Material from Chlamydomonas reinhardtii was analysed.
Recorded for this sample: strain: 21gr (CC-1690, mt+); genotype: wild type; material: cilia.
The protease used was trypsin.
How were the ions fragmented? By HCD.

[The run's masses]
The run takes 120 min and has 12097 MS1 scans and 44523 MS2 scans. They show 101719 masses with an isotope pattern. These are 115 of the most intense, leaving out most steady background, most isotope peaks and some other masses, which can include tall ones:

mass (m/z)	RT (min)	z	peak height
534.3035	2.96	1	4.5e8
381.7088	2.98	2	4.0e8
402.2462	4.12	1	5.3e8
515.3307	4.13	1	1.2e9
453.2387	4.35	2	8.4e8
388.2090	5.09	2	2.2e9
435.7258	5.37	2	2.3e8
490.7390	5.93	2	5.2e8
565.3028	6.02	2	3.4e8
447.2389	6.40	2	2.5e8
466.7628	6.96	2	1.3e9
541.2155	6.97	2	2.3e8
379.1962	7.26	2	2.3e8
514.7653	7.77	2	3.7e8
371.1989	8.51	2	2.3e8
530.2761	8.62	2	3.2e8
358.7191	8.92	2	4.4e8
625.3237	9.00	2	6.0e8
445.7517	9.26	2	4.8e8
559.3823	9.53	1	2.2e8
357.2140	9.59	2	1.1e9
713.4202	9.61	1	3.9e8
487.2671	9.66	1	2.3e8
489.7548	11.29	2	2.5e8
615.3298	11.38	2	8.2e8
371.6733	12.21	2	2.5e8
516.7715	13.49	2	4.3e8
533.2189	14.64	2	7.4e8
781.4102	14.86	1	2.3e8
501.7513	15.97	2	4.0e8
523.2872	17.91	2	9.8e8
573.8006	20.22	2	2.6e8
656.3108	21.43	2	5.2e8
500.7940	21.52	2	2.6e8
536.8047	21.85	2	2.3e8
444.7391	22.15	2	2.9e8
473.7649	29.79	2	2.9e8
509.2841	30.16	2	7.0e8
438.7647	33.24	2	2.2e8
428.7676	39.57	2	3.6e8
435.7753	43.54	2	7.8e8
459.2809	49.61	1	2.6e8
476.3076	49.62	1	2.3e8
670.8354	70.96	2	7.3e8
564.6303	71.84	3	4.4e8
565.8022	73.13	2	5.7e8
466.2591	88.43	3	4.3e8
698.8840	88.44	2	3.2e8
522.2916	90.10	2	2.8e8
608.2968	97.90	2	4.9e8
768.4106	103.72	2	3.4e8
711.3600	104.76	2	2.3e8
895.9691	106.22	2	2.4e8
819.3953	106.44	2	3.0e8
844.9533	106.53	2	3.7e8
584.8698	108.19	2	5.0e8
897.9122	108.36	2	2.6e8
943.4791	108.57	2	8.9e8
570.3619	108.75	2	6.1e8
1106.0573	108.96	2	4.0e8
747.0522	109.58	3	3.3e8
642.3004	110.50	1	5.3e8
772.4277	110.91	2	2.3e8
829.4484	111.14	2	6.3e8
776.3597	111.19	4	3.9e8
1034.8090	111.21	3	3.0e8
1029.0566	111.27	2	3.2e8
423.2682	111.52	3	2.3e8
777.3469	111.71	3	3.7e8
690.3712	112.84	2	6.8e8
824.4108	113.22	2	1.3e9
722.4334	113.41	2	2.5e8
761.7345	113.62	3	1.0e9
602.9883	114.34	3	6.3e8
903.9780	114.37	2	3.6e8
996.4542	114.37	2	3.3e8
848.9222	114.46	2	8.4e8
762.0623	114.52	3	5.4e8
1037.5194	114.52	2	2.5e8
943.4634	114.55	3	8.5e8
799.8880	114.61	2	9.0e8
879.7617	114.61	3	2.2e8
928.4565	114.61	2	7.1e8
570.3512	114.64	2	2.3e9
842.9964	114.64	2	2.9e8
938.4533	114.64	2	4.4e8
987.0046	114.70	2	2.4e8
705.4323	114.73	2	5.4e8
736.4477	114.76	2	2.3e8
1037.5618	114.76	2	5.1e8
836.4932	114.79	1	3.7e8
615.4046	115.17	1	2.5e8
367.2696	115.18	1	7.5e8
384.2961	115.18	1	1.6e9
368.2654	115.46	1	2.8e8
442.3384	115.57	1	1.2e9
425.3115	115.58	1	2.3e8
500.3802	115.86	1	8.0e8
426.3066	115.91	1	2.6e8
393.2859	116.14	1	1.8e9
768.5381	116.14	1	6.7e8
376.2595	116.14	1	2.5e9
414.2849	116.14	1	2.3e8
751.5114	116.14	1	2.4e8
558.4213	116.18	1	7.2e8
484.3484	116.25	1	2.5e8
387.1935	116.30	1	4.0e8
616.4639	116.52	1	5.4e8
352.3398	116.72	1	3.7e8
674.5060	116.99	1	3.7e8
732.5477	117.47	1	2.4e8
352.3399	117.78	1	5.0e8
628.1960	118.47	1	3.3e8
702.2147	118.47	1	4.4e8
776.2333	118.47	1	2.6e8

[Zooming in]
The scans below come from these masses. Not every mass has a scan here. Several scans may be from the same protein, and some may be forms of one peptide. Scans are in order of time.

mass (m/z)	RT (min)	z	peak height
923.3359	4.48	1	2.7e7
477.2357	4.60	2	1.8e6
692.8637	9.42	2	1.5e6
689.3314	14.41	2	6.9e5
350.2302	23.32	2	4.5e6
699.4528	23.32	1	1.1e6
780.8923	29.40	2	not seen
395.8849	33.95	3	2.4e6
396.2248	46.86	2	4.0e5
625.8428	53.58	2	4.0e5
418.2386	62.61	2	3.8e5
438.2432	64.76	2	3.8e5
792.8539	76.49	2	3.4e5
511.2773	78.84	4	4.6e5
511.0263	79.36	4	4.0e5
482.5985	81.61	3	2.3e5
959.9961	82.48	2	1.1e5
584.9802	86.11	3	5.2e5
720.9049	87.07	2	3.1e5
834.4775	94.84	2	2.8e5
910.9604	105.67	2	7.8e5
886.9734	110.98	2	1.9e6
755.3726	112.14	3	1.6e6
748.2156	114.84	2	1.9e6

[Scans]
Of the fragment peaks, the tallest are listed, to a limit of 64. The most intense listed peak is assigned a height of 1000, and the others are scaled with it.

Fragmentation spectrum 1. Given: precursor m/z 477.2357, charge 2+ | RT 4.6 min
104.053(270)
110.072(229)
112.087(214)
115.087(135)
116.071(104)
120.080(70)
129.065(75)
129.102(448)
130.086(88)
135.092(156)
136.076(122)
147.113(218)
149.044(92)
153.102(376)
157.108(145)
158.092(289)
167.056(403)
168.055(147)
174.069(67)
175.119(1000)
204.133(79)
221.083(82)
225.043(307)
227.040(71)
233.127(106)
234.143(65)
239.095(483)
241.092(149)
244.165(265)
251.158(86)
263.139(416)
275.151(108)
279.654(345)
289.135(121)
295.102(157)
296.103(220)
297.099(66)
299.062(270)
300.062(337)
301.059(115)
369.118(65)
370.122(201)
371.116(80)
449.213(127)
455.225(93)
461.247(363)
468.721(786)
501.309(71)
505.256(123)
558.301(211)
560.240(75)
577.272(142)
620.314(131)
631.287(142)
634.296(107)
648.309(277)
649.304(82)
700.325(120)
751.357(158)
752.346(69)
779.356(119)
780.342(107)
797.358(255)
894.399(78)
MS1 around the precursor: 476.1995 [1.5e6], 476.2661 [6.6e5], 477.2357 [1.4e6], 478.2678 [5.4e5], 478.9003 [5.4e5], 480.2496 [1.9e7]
Best candidate: RYEQAMR
How sure: 99%
Could also be: none close
Matched peaks: y1+ at 175.119, y4+ at 505.256, y5+ at 634.296, y6+ at 797.358, b3+ at 449.213, b4+ at 577.272, b5+ at 648.309, b6+ at 779.356, y1-H2O+ at 157.108, y1-NH3+ at 158.092, y6-NH3+ at 780.342, b4-NH3+ at 560.240, b5-NH3+ at 631.287, a5+ at 620.314, a6+ at 751.357, p-NH3++ at 468.721, imm M at 104.053, imm R-NH3 at 112.087, imm Y at 136.076

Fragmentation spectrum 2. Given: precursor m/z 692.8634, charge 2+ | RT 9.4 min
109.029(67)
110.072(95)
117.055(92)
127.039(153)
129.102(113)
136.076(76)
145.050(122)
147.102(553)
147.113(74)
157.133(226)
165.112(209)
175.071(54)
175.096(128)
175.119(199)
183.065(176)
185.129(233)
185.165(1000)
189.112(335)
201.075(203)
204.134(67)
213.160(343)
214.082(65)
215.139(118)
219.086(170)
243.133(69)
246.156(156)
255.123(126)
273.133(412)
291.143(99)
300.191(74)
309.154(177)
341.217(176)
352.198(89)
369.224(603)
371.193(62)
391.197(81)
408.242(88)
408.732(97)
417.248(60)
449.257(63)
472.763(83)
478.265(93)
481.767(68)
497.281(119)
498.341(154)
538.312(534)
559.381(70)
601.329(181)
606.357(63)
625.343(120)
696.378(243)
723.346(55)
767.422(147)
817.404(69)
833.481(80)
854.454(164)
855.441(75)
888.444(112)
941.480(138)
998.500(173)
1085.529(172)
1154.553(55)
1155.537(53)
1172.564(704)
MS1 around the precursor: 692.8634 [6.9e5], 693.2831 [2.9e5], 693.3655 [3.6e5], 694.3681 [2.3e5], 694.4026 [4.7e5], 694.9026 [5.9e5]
Best candidate: VISSGSSAAQQPPR
How sure: 99%
Could also be: none close
Matched peaks: y1+ at 175.119, y3+ at 369.224, y4+ at 497.281, y5+ at 625.343, y6+ at 696.378, y7+ at 767.422, y8+ at 854.454, y9+ at 941.480, y10+ at 998.500, y11+ at 1085.529, y12+ at 1172.564, b2+ at 213.160, b3+ at 300.191, b10+ at 888.444, y3-NH3+ at 352.198, y12-H2O+ at 1154.553, y12-NH3+ at 1155.537, a2+ at 185.165, int(SS) at 175.071

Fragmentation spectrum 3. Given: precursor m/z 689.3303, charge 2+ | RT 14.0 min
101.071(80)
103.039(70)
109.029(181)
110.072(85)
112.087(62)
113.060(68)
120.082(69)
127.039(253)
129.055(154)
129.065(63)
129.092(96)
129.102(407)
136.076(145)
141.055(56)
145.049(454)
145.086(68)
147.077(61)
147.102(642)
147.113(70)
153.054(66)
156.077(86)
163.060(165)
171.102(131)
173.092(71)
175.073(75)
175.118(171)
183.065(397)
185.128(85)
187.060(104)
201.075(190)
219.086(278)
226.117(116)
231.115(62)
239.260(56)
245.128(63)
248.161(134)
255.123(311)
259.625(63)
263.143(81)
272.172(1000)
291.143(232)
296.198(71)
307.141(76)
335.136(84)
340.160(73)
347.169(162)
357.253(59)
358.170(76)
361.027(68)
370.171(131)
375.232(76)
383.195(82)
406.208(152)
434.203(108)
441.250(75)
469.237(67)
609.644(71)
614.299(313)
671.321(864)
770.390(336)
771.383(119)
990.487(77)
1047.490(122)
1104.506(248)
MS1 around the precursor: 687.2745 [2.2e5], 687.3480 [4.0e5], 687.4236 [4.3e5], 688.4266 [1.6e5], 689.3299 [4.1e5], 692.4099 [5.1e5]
Best candidate: SSVGGGYVGPGGGGGGR
How sure: 98%
Could also be: none close
Matched peaks: y1+ at 175.118, y8+ at 614.299, y9+ at 671.321, y10+ at 770.390, y12+ at 990.487, y13+ at 1047.490, y14+ at 1104.506, b2+ at 175.073, b5-H2O+ at 370.171, a2+ at 147.077, int(GGGY) at 335.136, imm R-NH3 at 112.087, imm Y at 136.076

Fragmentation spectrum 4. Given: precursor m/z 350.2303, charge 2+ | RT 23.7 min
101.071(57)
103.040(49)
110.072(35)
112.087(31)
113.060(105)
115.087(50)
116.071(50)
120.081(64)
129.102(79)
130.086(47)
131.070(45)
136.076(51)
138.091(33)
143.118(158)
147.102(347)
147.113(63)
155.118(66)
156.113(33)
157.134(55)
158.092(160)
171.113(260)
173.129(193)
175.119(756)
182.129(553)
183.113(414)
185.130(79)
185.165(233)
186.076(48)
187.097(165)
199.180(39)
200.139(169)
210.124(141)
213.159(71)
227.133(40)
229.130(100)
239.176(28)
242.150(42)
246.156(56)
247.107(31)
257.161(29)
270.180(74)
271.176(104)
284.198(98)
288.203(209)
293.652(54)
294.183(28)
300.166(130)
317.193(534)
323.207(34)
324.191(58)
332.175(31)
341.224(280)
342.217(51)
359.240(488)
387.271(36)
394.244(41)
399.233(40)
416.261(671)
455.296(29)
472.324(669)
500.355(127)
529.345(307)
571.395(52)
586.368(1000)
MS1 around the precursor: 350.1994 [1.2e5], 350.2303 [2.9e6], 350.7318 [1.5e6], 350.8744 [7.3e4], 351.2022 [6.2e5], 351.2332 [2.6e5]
Best candidate: LGLVAAR
How sure: 90%
Could also be: none close
Matched peaks: y1+ at 175.119, y2+ at 246.156, y3+ at 317.193, y4+ at 416.261, y5+ at 529.345, y6+ at 586.368, b2+ at 171.113, b3+ at 284.198, y1-NH3+ at 158.092, y2-NH3+ at 229.130, y3-NH3+ at 300.166, y4-NH3+ at 399.233, a2+ at 143.118, p-H2O++ at 341.224, int(LV-CO) at 185.165, int(LV) at 213.159, int(VAA) at 242.150, int(GLV) at 270.180, imm R-NH3 at 112.087

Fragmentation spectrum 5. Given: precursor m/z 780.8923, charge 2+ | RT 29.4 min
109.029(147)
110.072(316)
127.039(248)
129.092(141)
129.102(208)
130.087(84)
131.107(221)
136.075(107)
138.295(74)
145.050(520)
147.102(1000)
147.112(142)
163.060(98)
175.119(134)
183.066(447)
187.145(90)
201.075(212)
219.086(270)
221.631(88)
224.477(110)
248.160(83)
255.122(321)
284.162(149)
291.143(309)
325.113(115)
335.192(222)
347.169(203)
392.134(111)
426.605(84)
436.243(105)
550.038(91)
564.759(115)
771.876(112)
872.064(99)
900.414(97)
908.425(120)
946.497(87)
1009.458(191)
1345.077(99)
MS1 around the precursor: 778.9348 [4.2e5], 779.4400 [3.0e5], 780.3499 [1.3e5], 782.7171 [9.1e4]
Best candidate: ITSLHTEDDLTSTK
How sure: 90%
Could also be: none close
Matched peaks: y1+ at 147.112, y2+ at 248.160, y3+ at 335.192, y4+ at 436.243, y8+ at 908.425, y9+ at 1009.458, y1-H2O+ at 129.102, y1-NH3+ at 130.087, y10-H2O++ at 564.759, b3-H2O+ at 284.162, a2+ at 187.145, p-H2O++ at 771.876, imm H at 110.072

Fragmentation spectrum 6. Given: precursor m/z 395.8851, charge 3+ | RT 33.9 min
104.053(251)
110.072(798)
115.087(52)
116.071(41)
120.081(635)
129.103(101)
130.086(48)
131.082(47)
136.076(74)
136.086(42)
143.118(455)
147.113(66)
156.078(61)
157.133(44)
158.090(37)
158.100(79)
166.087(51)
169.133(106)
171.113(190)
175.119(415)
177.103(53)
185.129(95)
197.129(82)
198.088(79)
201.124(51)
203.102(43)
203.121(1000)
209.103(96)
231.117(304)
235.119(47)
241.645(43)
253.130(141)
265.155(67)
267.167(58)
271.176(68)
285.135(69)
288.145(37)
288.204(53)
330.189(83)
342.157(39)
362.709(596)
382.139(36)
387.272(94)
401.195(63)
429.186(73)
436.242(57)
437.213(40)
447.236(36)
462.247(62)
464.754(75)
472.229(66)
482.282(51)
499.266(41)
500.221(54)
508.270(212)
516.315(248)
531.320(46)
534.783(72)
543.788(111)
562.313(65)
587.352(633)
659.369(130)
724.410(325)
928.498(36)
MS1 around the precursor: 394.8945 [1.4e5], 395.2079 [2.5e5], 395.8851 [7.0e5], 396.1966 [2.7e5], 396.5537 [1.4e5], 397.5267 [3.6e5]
Best candidate: VASGFHAEVLR
How sure: 99%
Could also be: none close
Matched peaks: y1+ at 175.119, y2+ at 288.204, y3+ at 387.272, y4+ at 516.315, y5+ at 587.352, y6+ at 724.410, y6++ at 362.709, y7++ at 436.242, y8+ at 928.498, y8++ at 464.754, y9++ at 508.270, y10++ at 543.788, b2+ at 171.113, y1-NH3+ at 158.090, y2-NH3+ at 271.176, y9-H2O++ at 499.266, y10-H2O++ at 534.783, a2+ at 143.118, int(HA) at 209.103, int(FH) at 285.135, int(GFH) at 342.157, int(SGFH) at 429.186, int(HAEV) at 437.213, imm H at 110.072, imm F at 120.081

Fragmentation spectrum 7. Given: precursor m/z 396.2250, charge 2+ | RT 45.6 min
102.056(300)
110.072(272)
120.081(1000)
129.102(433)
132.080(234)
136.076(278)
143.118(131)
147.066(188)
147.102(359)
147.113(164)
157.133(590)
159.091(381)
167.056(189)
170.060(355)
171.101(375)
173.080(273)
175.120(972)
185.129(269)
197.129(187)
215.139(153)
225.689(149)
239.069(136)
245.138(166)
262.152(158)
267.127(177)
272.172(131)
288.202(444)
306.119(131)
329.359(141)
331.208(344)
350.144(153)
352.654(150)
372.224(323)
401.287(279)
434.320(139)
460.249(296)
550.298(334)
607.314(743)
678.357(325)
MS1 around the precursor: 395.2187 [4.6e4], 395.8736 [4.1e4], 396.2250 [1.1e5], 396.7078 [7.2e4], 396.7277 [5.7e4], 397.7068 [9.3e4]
Best candidate: LAFEVGR
How sure: 80%
Could also be: other, 20%
Matched peaks: y1+ at 175.120, y3+ at 331.208, y4+ at 460.249, y5+ at 607.314, y6+ at 678.357, b2+ at 185.129, a2+ at 157.133, imm E at 102.056, imm F at 120.081

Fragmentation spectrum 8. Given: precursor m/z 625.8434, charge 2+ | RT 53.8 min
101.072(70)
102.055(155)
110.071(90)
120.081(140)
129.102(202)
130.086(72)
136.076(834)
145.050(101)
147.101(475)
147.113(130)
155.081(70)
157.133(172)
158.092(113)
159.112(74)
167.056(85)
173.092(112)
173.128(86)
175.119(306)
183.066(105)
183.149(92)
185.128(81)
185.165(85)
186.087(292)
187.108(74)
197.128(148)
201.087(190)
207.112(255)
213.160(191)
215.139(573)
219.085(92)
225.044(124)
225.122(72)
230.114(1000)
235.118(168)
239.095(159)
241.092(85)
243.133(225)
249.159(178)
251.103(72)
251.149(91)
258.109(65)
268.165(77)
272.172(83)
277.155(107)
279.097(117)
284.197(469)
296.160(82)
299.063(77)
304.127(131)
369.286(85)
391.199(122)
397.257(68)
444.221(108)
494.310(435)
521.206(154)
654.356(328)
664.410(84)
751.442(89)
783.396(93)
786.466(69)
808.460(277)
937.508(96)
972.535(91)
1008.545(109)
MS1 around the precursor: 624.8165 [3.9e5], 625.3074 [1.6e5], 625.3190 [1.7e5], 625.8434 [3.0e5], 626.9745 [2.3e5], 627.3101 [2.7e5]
Best candidate: ELAEGSGLPHLK
How sure: 99%
Could also be: none close
Matched peaks: y1+ at 147.113, y3+ at 397.257, y4+ at 494.310, y6+ at 664.410, y7+ at 751.442, y8+ at 808.460, y9+ at 937.508, y10+ at 1008.545, b2+ at 243.133, y1-H2O+ at 129.102, y1-NH3+ at 130.086, b2-H2O+ at 225.122, b3-H2O+ at 296.160, a1+ at 102.055, a2+ at 215.139, int(AEG) at 258.109, int(GLP) at 268.165, imm H at 110.071

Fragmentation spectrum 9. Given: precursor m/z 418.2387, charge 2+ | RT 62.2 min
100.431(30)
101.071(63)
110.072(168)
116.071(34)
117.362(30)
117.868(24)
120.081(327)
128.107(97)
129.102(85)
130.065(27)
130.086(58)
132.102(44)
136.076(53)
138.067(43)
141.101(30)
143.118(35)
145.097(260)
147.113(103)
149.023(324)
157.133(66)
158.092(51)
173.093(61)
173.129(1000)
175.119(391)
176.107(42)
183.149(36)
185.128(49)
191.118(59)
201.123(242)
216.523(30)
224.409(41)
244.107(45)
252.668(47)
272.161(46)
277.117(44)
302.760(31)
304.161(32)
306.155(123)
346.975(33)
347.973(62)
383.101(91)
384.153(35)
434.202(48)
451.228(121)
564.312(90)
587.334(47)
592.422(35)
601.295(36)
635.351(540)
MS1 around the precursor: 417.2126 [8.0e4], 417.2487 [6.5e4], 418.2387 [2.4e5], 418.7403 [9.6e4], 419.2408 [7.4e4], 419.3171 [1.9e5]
Best candidate: SIALFER
How sure: 99%
Could also be: none close
Matched peaks: y1+ at 175.119, y2+ at 304.161, y3+ at 451.228, y4+ at 564.312, y5+ at 635.351, b2+ at 201.123, b3+ at 272.161, y1-NH3+ at 158.092, y3-NH3+ at 434.202, a2+ at 173.129, int(IA-CO) at 157.133, int(IA) at 185.128, int(FE) at 277.117, imm F at 120.081

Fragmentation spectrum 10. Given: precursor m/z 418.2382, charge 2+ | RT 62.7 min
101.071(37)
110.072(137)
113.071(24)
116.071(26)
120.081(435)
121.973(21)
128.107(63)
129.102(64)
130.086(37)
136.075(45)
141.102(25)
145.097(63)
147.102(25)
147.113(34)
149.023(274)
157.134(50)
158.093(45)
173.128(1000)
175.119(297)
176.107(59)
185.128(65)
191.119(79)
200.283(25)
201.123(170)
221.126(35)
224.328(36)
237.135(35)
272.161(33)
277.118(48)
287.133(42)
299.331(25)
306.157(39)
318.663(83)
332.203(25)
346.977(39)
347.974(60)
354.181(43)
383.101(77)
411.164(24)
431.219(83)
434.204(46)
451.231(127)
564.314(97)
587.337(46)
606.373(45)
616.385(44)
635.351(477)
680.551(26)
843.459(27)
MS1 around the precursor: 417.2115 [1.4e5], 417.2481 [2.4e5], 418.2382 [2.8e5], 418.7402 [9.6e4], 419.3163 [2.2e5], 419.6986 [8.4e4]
The same precursor as scan 9. Recurring here: that scan's b2+, b3+, y1+, y3+, y4+ and y5+.
Best candidate: SIALFER
How sure: 90%
Could also be: none close
Matched peaks: y1+ at 175.119, y3+ at 451.231, y4+ at 564.314, y5+ at 635.351, b2+ at 201.123, b3+ at 272.161, y1-NH3+ at 158.093, y2-NH3+ at 287.133, y3-NH3+ at 434.204, a2+ at 173.128, int(IA-CO) at 157.134, int(IA) at 185.128, int(FE) at 277.118, imm F at 120.081

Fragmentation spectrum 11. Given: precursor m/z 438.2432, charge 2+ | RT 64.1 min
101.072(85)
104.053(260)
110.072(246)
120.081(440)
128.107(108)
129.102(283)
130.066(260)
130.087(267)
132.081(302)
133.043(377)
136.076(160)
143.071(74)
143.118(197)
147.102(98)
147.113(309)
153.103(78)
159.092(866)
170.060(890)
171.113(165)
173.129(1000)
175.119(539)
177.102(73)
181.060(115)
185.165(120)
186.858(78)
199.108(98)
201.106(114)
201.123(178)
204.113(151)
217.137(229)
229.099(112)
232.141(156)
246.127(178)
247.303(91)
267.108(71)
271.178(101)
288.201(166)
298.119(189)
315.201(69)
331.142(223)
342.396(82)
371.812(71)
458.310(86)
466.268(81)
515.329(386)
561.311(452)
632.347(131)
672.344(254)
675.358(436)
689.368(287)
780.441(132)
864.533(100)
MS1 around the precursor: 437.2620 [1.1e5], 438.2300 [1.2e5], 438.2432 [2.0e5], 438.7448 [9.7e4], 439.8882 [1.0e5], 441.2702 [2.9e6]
Best candidate: SLC[Carbamidomethyl]GLLGR
How sure: 98%
Could also be: none close
Matched peaks: y1+ at 175.119, y2+ at 232.141, y4+ at 458.310, y5+ at 515.329, y6+ at 675.358, b2+ at 201.123, a2+ at 173.129, int(LC[Carbamidomethyl]G) at 331.142, imm C(cam) at 133.043

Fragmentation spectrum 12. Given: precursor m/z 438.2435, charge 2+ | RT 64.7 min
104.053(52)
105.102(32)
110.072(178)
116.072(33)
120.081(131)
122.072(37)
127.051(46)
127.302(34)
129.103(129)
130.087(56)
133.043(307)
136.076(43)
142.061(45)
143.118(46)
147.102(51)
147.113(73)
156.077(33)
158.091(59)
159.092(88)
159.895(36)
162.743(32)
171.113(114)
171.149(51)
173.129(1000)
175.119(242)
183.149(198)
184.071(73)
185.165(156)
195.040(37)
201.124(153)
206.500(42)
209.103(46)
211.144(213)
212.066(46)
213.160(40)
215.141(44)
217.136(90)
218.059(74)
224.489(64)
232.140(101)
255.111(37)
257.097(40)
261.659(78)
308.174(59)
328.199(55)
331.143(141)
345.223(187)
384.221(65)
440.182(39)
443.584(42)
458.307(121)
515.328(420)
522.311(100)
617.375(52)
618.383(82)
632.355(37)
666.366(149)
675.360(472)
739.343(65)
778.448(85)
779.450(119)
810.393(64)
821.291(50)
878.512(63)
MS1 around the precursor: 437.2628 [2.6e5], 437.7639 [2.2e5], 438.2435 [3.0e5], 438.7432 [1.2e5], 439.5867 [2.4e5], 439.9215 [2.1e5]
Same precursor as scan 11. The peaks in common include scan 11's b2+, y1+, y2+, y4+, y5+ and y6+.
Best candidate: SLC[Carbamidomethyl]GLLGR
How sure: 99%
Could also be: none close
Matched peaks: y1+ at 175.119, y2+ at 232.140, y3+ at 345.223, y4+ at 458.307, y5+ at 515.328, y6+ at 675.360, b2+ at 201.124, y1-NH3+ at 158.091, y3-NH3+ at 328.199, a2+ at 173.129, int(GL-CO) at 143.118, int(GL) at 171.113, int(C[Carbamidomethyl]G) at 218.059, int(LC[Carbamidomethyl]G) at 331.143, imm C(cam) at 133.043

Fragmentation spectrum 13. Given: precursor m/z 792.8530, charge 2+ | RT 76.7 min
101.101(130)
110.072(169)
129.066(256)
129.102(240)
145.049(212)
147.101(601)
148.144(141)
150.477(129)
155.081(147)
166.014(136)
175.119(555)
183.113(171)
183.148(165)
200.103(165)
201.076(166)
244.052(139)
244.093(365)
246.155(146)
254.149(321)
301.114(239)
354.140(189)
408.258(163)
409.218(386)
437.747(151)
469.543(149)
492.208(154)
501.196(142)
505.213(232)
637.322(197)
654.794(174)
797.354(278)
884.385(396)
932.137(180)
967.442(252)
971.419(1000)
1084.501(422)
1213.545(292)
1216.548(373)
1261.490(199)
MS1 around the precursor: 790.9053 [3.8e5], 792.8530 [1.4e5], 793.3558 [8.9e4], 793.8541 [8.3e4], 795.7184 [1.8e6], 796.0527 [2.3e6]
Best candidate: AGAGDELSSC[Carbamidomethyl]LDYAR
How sure: 99%
Could also be: none close
Matched peaks: y1+ at 175.119, y2+ at 246.155, y3+ at 409.218, y5+ at 637.322, y6+ at 797.354, y7+ at 884.385, y8+ at 971.419, y9+ at 1084.501, y10+ at 1213.545, b2+ at 129.066, b3+ at 200.103, b6+ at 501.196, b5-H2O+ at 354.140, int(AGD) at 244.093, int(GAGD) at 301.114

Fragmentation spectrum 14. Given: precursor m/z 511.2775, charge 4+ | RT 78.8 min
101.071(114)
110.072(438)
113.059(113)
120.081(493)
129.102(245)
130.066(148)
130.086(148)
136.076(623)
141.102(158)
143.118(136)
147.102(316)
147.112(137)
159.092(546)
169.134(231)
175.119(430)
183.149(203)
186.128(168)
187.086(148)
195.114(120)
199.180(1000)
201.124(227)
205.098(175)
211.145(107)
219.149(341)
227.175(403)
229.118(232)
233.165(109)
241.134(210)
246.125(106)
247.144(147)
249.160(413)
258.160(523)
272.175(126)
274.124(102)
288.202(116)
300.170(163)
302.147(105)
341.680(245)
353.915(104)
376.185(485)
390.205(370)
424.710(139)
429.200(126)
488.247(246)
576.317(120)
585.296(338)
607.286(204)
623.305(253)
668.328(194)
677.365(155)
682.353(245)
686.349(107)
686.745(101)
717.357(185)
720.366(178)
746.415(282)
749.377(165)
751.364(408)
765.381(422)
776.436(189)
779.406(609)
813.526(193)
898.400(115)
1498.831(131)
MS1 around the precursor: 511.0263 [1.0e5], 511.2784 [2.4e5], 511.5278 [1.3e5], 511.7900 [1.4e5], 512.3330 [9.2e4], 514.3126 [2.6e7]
Best candidate: LLWVPPHGPHQPPPPTDR with an M+1 precursor
How sure: 90%
Could also be: none close
Matched peaks: y1+ at 175.119, y4+ at 488.247, y5+ at 585.296, y6+ at 682.353, y6++ at 341.680, y7+ at 779.406, y7++ at 390.205, y12++ at 668.328, y14++ at 765.381, b2+ at 227.175, a2+ at 199.180, int(HGPH) at 429.200, int(PPHGPH) at 623.305, imm Q at 101.071, imm H at 110.072, imm W at 159.092

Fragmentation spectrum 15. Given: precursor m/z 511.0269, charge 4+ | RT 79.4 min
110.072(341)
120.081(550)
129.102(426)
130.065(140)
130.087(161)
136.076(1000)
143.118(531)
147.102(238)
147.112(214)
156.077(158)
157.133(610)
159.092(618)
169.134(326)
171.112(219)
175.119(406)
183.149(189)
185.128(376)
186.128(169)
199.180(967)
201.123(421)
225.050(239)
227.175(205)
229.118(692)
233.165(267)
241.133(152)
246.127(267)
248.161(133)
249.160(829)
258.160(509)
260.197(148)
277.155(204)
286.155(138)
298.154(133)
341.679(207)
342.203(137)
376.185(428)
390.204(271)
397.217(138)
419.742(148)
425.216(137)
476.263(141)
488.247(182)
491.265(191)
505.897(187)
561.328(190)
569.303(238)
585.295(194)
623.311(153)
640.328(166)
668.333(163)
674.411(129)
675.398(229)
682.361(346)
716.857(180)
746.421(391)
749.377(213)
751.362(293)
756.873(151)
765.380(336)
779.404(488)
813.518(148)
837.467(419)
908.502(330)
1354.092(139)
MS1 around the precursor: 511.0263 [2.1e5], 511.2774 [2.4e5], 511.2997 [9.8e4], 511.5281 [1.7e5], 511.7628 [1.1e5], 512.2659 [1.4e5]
Best candidate: LLWVPPHGPHQPPPPTDR
How sure: 99%
Could also be: none close
Matched peaks: y1+ at 175.119, y4+ at 488.247, y5+ at 585.295, y6+ at 682.361, y6++ at 341.679, y7+ at 779.404, y7++ at 390.204, y12++ at 668.333, y13++ at 716.857, y14++ at 765.380, b2+ at 227.175, y14-NH3++ at 756.873, a2+ at 199.180, imm H at 110.072, imm W at 159.092
Further peaks fit a co-eluting peptide: LAYLEATLK (2+), giving y1+ at 147.112, b2+ at 185.128, y2+ at 260.197, y5+ at 561.328, y6+ at 674.411, y7+ at 837.467, y8+ at 908.502

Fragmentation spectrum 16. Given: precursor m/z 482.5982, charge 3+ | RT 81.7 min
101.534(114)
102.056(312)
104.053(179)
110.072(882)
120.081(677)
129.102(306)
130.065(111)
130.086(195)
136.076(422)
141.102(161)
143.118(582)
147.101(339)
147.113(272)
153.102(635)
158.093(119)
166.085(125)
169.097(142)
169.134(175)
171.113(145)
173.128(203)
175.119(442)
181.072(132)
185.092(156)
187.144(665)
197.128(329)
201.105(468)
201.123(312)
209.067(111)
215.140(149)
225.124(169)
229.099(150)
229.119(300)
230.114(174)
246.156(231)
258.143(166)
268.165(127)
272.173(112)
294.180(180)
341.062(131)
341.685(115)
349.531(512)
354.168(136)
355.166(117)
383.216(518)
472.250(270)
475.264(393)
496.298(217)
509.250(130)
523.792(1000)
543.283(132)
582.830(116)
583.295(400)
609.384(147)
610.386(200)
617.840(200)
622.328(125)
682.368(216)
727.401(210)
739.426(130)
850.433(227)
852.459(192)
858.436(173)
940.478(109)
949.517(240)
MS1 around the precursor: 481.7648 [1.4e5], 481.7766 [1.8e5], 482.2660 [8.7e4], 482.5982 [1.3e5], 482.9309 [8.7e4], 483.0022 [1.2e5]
Best candidate: GIPMPPAVVSSHPR with an M+1 precursor
How sure: 99%
Could also be: none close
Matched peaks: y1+ at 175.119, y2+ at 272.173, y5+ at 583.295, y6+ at 682.368, y6++ at 341.685, y9++ at 475.264, y10++ at 523.792, b2+ at 171.113, b3+ at 268.165, b10+ at 949.517, y1-NH3+ at 158.093, b2-H2O+ at 153.102, a2+ at 143.118, imm M at 104.053, imm H at 110.072

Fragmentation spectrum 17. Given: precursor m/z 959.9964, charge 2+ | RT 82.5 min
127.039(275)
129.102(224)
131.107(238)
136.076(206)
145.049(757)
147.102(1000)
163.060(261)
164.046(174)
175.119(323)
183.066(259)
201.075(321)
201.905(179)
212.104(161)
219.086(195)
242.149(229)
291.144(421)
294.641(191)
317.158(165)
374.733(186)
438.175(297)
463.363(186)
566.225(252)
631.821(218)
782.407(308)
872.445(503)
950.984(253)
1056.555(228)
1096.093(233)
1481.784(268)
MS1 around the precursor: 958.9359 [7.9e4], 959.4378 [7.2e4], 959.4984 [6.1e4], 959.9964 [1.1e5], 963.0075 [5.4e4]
Best candidate: unidentified

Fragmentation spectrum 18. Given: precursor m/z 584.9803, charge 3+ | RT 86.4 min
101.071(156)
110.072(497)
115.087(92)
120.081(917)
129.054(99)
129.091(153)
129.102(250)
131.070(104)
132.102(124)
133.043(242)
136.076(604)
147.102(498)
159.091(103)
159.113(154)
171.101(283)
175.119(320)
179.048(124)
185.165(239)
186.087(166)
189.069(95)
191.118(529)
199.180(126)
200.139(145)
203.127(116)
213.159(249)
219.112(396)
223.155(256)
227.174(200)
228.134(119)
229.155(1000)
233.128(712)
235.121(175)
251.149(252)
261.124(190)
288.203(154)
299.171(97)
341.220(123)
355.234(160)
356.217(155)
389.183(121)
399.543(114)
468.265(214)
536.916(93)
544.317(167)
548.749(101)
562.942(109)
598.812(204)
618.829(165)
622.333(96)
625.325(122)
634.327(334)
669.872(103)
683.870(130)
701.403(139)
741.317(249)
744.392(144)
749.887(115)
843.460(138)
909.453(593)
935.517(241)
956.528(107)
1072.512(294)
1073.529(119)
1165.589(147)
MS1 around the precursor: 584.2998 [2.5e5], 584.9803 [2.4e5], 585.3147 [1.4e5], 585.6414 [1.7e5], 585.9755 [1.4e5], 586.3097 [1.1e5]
Best candidate: AFANLATEPHHLYLR
How sure: 65%
Could also be: other, 35%
Matched peaks: y1+ at 175.119, y2+ at 288.203, y5+ at 701.403, y7+ at 935.517, y7++ at 468.265, y10++ at 618.829, b2+ at 219.112, a2+ at 191.118, int(ANL) at 299.171, imm H at 110.072, imm F at 120.081, imm Y at 136.076

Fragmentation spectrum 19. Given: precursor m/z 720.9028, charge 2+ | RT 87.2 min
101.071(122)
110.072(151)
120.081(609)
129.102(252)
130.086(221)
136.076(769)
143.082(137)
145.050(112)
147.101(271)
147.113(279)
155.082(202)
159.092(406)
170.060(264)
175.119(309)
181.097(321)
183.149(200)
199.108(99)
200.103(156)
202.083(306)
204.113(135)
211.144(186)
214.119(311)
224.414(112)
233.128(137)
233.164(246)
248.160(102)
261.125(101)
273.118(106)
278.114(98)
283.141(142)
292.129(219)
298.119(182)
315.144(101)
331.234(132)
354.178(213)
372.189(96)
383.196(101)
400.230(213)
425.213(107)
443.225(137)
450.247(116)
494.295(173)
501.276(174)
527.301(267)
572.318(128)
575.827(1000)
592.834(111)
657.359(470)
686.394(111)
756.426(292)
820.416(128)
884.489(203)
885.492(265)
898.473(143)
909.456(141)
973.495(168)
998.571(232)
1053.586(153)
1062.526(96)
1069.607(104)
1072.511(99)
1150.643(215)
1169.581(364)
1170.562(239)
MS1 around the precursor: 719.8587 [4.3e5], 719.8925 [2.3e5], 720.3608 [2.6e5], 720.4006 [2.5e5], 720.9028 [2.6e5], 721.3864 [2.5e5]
Best candidate: AAAASAIQ[Deamidated]ALATPGAR
How sure: 65%
Could also be: AAAASAIQALATPGAR with an M+1 precursor, 25%
Matched peaks, taking the likeliest candidate: y1+ at 175.119, y4+ at 400.230, y5+ at 501.276, y6+ at 572.318, y8+ at 756.426, y9+ at 885.492, y10+ at 998.571, y11+ at 1069.607, b2+ at 143.082, b3+ at 214.119, b5+ at 372.189, b6+ at 443.225, b5-H2O+ at 354.178, b6-H2O+ at 425.213

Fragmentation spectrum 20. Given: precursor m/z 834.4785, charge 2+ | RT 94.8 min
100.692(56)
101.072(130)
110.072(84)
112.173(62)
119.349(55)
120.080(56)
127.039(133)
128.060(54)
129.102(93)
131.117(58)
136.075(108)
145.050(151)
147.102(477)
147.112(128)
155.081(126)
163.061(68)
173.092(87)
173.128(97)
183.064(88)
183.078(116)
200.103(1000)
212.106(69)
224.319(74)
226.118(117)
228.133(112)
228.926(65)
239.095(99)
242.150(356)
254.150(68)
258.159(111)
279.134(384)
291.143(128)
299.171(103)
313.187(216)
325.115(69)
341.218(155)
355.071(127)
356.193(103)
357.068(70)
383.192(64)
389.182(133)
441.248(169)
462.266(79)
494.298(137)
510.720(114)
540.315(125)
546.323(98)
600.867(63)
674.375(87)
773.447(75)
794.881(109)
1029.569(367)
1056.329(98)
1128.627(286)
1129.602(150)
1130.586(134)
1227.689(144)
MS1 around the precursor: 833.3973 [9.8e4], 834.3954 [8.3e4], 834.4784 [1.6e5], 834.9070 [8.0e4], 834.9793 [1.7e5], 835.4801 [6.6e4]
Best candidate: AQIQVVGQAVQTNLAK
How sure: 99%
Could also be: none close
Matched peaks: y1+ at 147.112, y5+ at 546.323, y6+ at 674.375, y7+ at 773.447, y10+ at 1029.569, y11+ at 1128.627, y12+ at 1227.689, b2+ at 200.103, b3+ at 313.187, b4+ at 441.248, b5+ at 540.315, y1-H2O+ at 129.102, b2-NH3+ at 183.078, int(QAV) at 299.171, int(IQV) at 341.218, int(VGQA) at 356.193, imm Q at 101.072

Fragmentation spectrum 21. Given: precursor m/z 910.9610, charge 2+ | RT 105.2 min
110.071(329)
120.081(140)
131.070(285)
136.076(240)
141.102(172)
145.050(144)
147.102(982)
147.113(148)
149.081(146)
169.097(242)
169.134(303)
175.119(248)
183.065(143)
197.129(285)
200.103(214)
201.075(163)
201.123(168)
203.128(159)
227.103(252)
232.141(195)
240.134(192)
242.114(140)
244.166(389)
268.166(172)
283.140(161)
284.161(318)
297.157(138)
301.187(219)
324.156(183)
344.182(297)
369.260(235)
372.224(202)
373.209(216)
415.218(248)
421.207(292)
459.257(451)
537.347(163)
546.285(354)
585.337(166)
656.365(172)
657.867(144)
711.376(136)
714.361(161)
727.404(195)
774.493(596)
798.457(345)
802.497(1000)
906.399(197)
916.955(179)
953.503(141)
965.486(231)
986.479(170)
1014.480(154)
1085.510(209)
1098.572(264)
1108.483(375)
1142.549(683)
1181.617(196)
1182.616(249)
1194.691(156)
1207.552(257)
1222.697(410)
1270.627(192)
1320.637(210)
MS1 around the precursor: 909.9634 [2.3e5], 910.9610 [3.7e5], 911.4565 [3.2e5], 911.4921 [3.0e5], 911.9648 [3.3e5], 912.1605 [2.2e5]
Best candidate: TSLAQLVTTC[Carbamidomethyl]AESPNTK
How sure: 99%
Could also be: none close
Matched peaks: y1+ at 147.113, y4+ at 459.257, y5+ at 546.285, y8+ at 906.399, y10+ at 1108.483, y11+ at 1207.552, y12+ at 1320.637, b4+ at 373.209, b3-H2O+ at 284.161

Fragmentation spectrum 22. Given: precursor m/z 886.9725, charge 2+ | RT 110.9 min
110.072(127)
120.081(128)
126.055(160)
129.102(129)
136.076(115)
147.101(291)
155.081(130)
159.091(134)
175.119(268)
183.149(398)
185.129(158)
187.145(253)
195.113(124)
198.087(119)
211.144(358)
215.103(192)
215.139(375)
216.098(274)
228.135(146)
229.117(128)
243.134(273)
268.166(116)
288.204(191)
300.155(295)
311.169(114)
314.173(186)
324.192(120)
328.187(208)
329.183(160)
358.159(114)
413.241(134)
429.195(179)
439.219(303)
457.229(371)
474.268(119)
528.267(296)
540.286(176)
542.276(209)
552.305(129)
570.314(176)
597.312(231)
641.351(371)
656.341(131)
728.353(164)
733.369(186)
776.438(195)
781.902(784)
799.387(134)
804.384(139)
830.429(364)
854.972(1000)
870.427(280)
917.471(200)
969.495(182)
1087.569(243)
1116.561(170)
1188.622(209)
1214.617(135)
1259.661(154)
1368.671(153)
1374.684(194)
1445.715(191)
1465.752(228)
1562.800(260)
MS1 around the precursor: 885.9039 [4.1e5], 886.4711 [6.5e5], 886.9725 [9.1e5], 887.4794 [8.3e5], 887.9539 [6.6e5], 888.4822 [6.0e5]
Best candidate: LPPPGPPPEDVGFLQGR
How sure: 99%
Could also be: none close
Matched peaks: y1+ at 175.119, y7+ at 776.438, y11+ at 1214.617, y12++ at 656.341, y13+ at 1368.671, y14+ at 1465.752, y14++ at 733.369, y15+ at 1562.800, y15++ at 781.902, y16++ at 830.429, b2+ at 211.144, a2+ at 183.149, imm F at 120.081
Further peaks fit a co-eluting peptide: TIVDTQFVAAMGPPGGGR (2+), giving b2+ at 215.139, y6+ at 540.286, y7+ at 597.312, y8+ at 728.353, y9+ at 799.387, y10+ at 870.427, y11+ at 969.495, y12+ at 1116.561

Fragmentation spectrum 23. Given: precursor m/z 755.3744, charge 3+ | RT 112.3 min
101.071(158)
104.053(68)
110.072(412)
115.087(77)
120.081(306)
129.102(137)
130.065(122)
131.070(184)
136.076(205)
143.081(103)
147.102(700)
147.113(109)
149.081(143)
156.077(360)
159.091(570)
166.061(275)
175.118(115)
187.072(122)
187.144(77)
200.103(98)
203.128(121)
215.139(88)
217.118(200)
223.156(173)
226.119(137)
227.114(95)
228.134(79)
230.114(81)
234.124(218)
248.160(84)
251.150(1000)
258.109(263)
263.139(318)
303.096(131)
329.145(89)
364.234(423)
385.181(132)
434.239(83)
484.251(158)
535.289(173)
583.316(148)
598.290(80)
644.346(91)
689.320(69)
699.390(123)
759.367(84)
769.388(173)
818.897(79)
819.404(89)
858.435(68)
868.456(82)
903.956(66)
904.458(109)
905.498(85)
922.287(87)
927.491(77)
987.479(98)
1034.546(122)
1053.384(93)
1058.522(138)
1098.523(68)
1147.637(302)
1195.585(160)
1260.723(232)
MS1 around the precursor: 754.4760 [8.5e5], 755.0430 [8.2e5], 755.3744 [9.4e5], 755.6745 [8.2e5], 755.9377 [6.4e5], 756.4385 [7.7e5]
Best candidate: ADAAQAVVDQVHAEVDAAQGAAR with an M+1 precursor
How sure: 98%
Could also be: none close
Matched peaks: y1+ at 175.118, y7+ at 644.346, y8+ at 759.367, y9+ at 858.435, y10+ at 987.479, y11+ at 1058.522, y12+ at 1195.585, y12++ at 598.290, y16++ at 818.897, y17++ at 868.456, y18++ at 903.956, b2+ at 187.072, b3+ at 258.109, b4+ at 329.145, a3+ at 230.114, imm Q at 101.071, imm H at 110.072, y16++ 13C at 819.404, y18++ 13C at 904.458

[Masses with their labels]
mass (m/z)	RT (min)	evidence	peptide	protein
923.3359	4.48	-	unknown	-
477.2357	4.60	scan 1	RYEQAMR	Dynein heavy chain (A0A2K3E6A9)
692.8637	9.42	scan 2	VISSGSSAAQQPPR	Dynein heavy chain (A0A2K3E6A9)
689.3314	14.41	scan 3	SSVGGGYVGPGGGGGGR	Cyclic nucleotide-binding domain-containing protein (A0A2K3D6Y9)
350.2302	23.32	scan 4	LGLVAAR	-
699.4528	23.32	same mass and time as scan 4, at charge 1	LGLVAAR	-
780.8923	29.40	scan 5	ITSLHTEDDLTSTK	Dynein heavy chain (A0A2K3E6A9)
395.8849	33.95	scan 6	VASGFHAEVLR	Dynein heavy chain (A0A2K3E6A9)
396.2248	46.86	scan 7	LAFEVGR (uncertain)	Dynein heavy chain (A0A2K3E6A9), if the peptide is right
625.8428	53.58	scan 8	ELAEGSGLPHLK	Dynein heavy chain (A0A2K3E6A9)
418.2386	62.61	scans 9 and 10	SIALFER	Cyclic nucleotide-binding domain-containing protein (A0A2K3D6Y9)
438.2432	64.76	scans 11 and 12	SLC[Carbamidomethyl]GLLGR	Dynein heavy chain (A0A2K3E6A9)
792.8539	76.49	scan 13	AGAGDELSSC[Carbamidomethyl]LDYAR	Dynein heavy chain (A0A2K3E6A9)
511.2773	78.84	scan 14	LLWVPPHGPHQPPPPTDR with an M+1 precursor	Cyclic nucleotide-binding domain-containing protein (A0A2K3D6Y9)
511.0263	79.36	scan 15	LLWVPPHGPHQPPPPTDR	Cyclic nucleotide-binding domain-containing protein (A0A2K3D6Y9)
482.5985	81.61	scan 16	GIPMPPAVVSSHPR with an M+1 precursor	Dynein heavy chain (A0A2K3E6A9)
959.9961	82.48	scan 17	unknown	-
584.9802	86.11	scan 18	AFANLATEPHHLYLR (uncertain)	Dynein heavy chain (A0A2K3E6A9), if the peptide is right
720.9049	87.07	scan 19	AAAASAIQ[Deamidated]ALATPGAR (uncertain)	Dynein heavy chain (A0A2K3E6A9)
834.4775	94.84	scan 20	AQIQVVGQAVQTNLAK	Dynein heavy chain (A0A2K3E6A9)
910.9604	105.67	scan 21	TSLAQLVTTC[Carbamidomethyl]AESPNTK	Dynein heavy chain (A0A2K3E6A9)
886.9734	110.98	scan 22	LPPPGPPPEDVGFLQGR	Dynein heavy chain (A0A2K3E6A9)
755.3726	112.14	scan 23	ADAAQAVVDQVHAEVDAAQGAAR with an M+1 precursor	Dynein heavy chain (A0A2K3E6A9)
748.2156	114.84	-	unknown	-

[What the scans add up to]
- Scans 1, 2, 5, 6, 8, 11, 12, 13, 16, 19, 20, 21, 22 and 23: 13 peptides of Dynein heavy chain (CHLRE_01g021950v5, A0A2K3E6A9). These scans cover residues 10-26, 622-637, 897-910, 924-934, 1347-1360, 1469-1485, 1941-1954, 2186-2193, 4139-4150, 4622-4644, 5016-5022, 5970-5985 and 6059-6073 of its 7388 residues. Scans 7 and 18 may belong here too.
- Scans 3, 9, 10, 14 and 15: 3 peptides of Cyclic nucleotide-binding domain-containing protein (CHLRE_12g540050v5, A0A2K3D6Y9). These scans cover residues 292-298, 610-627 and 957-973 of its 2089 residues.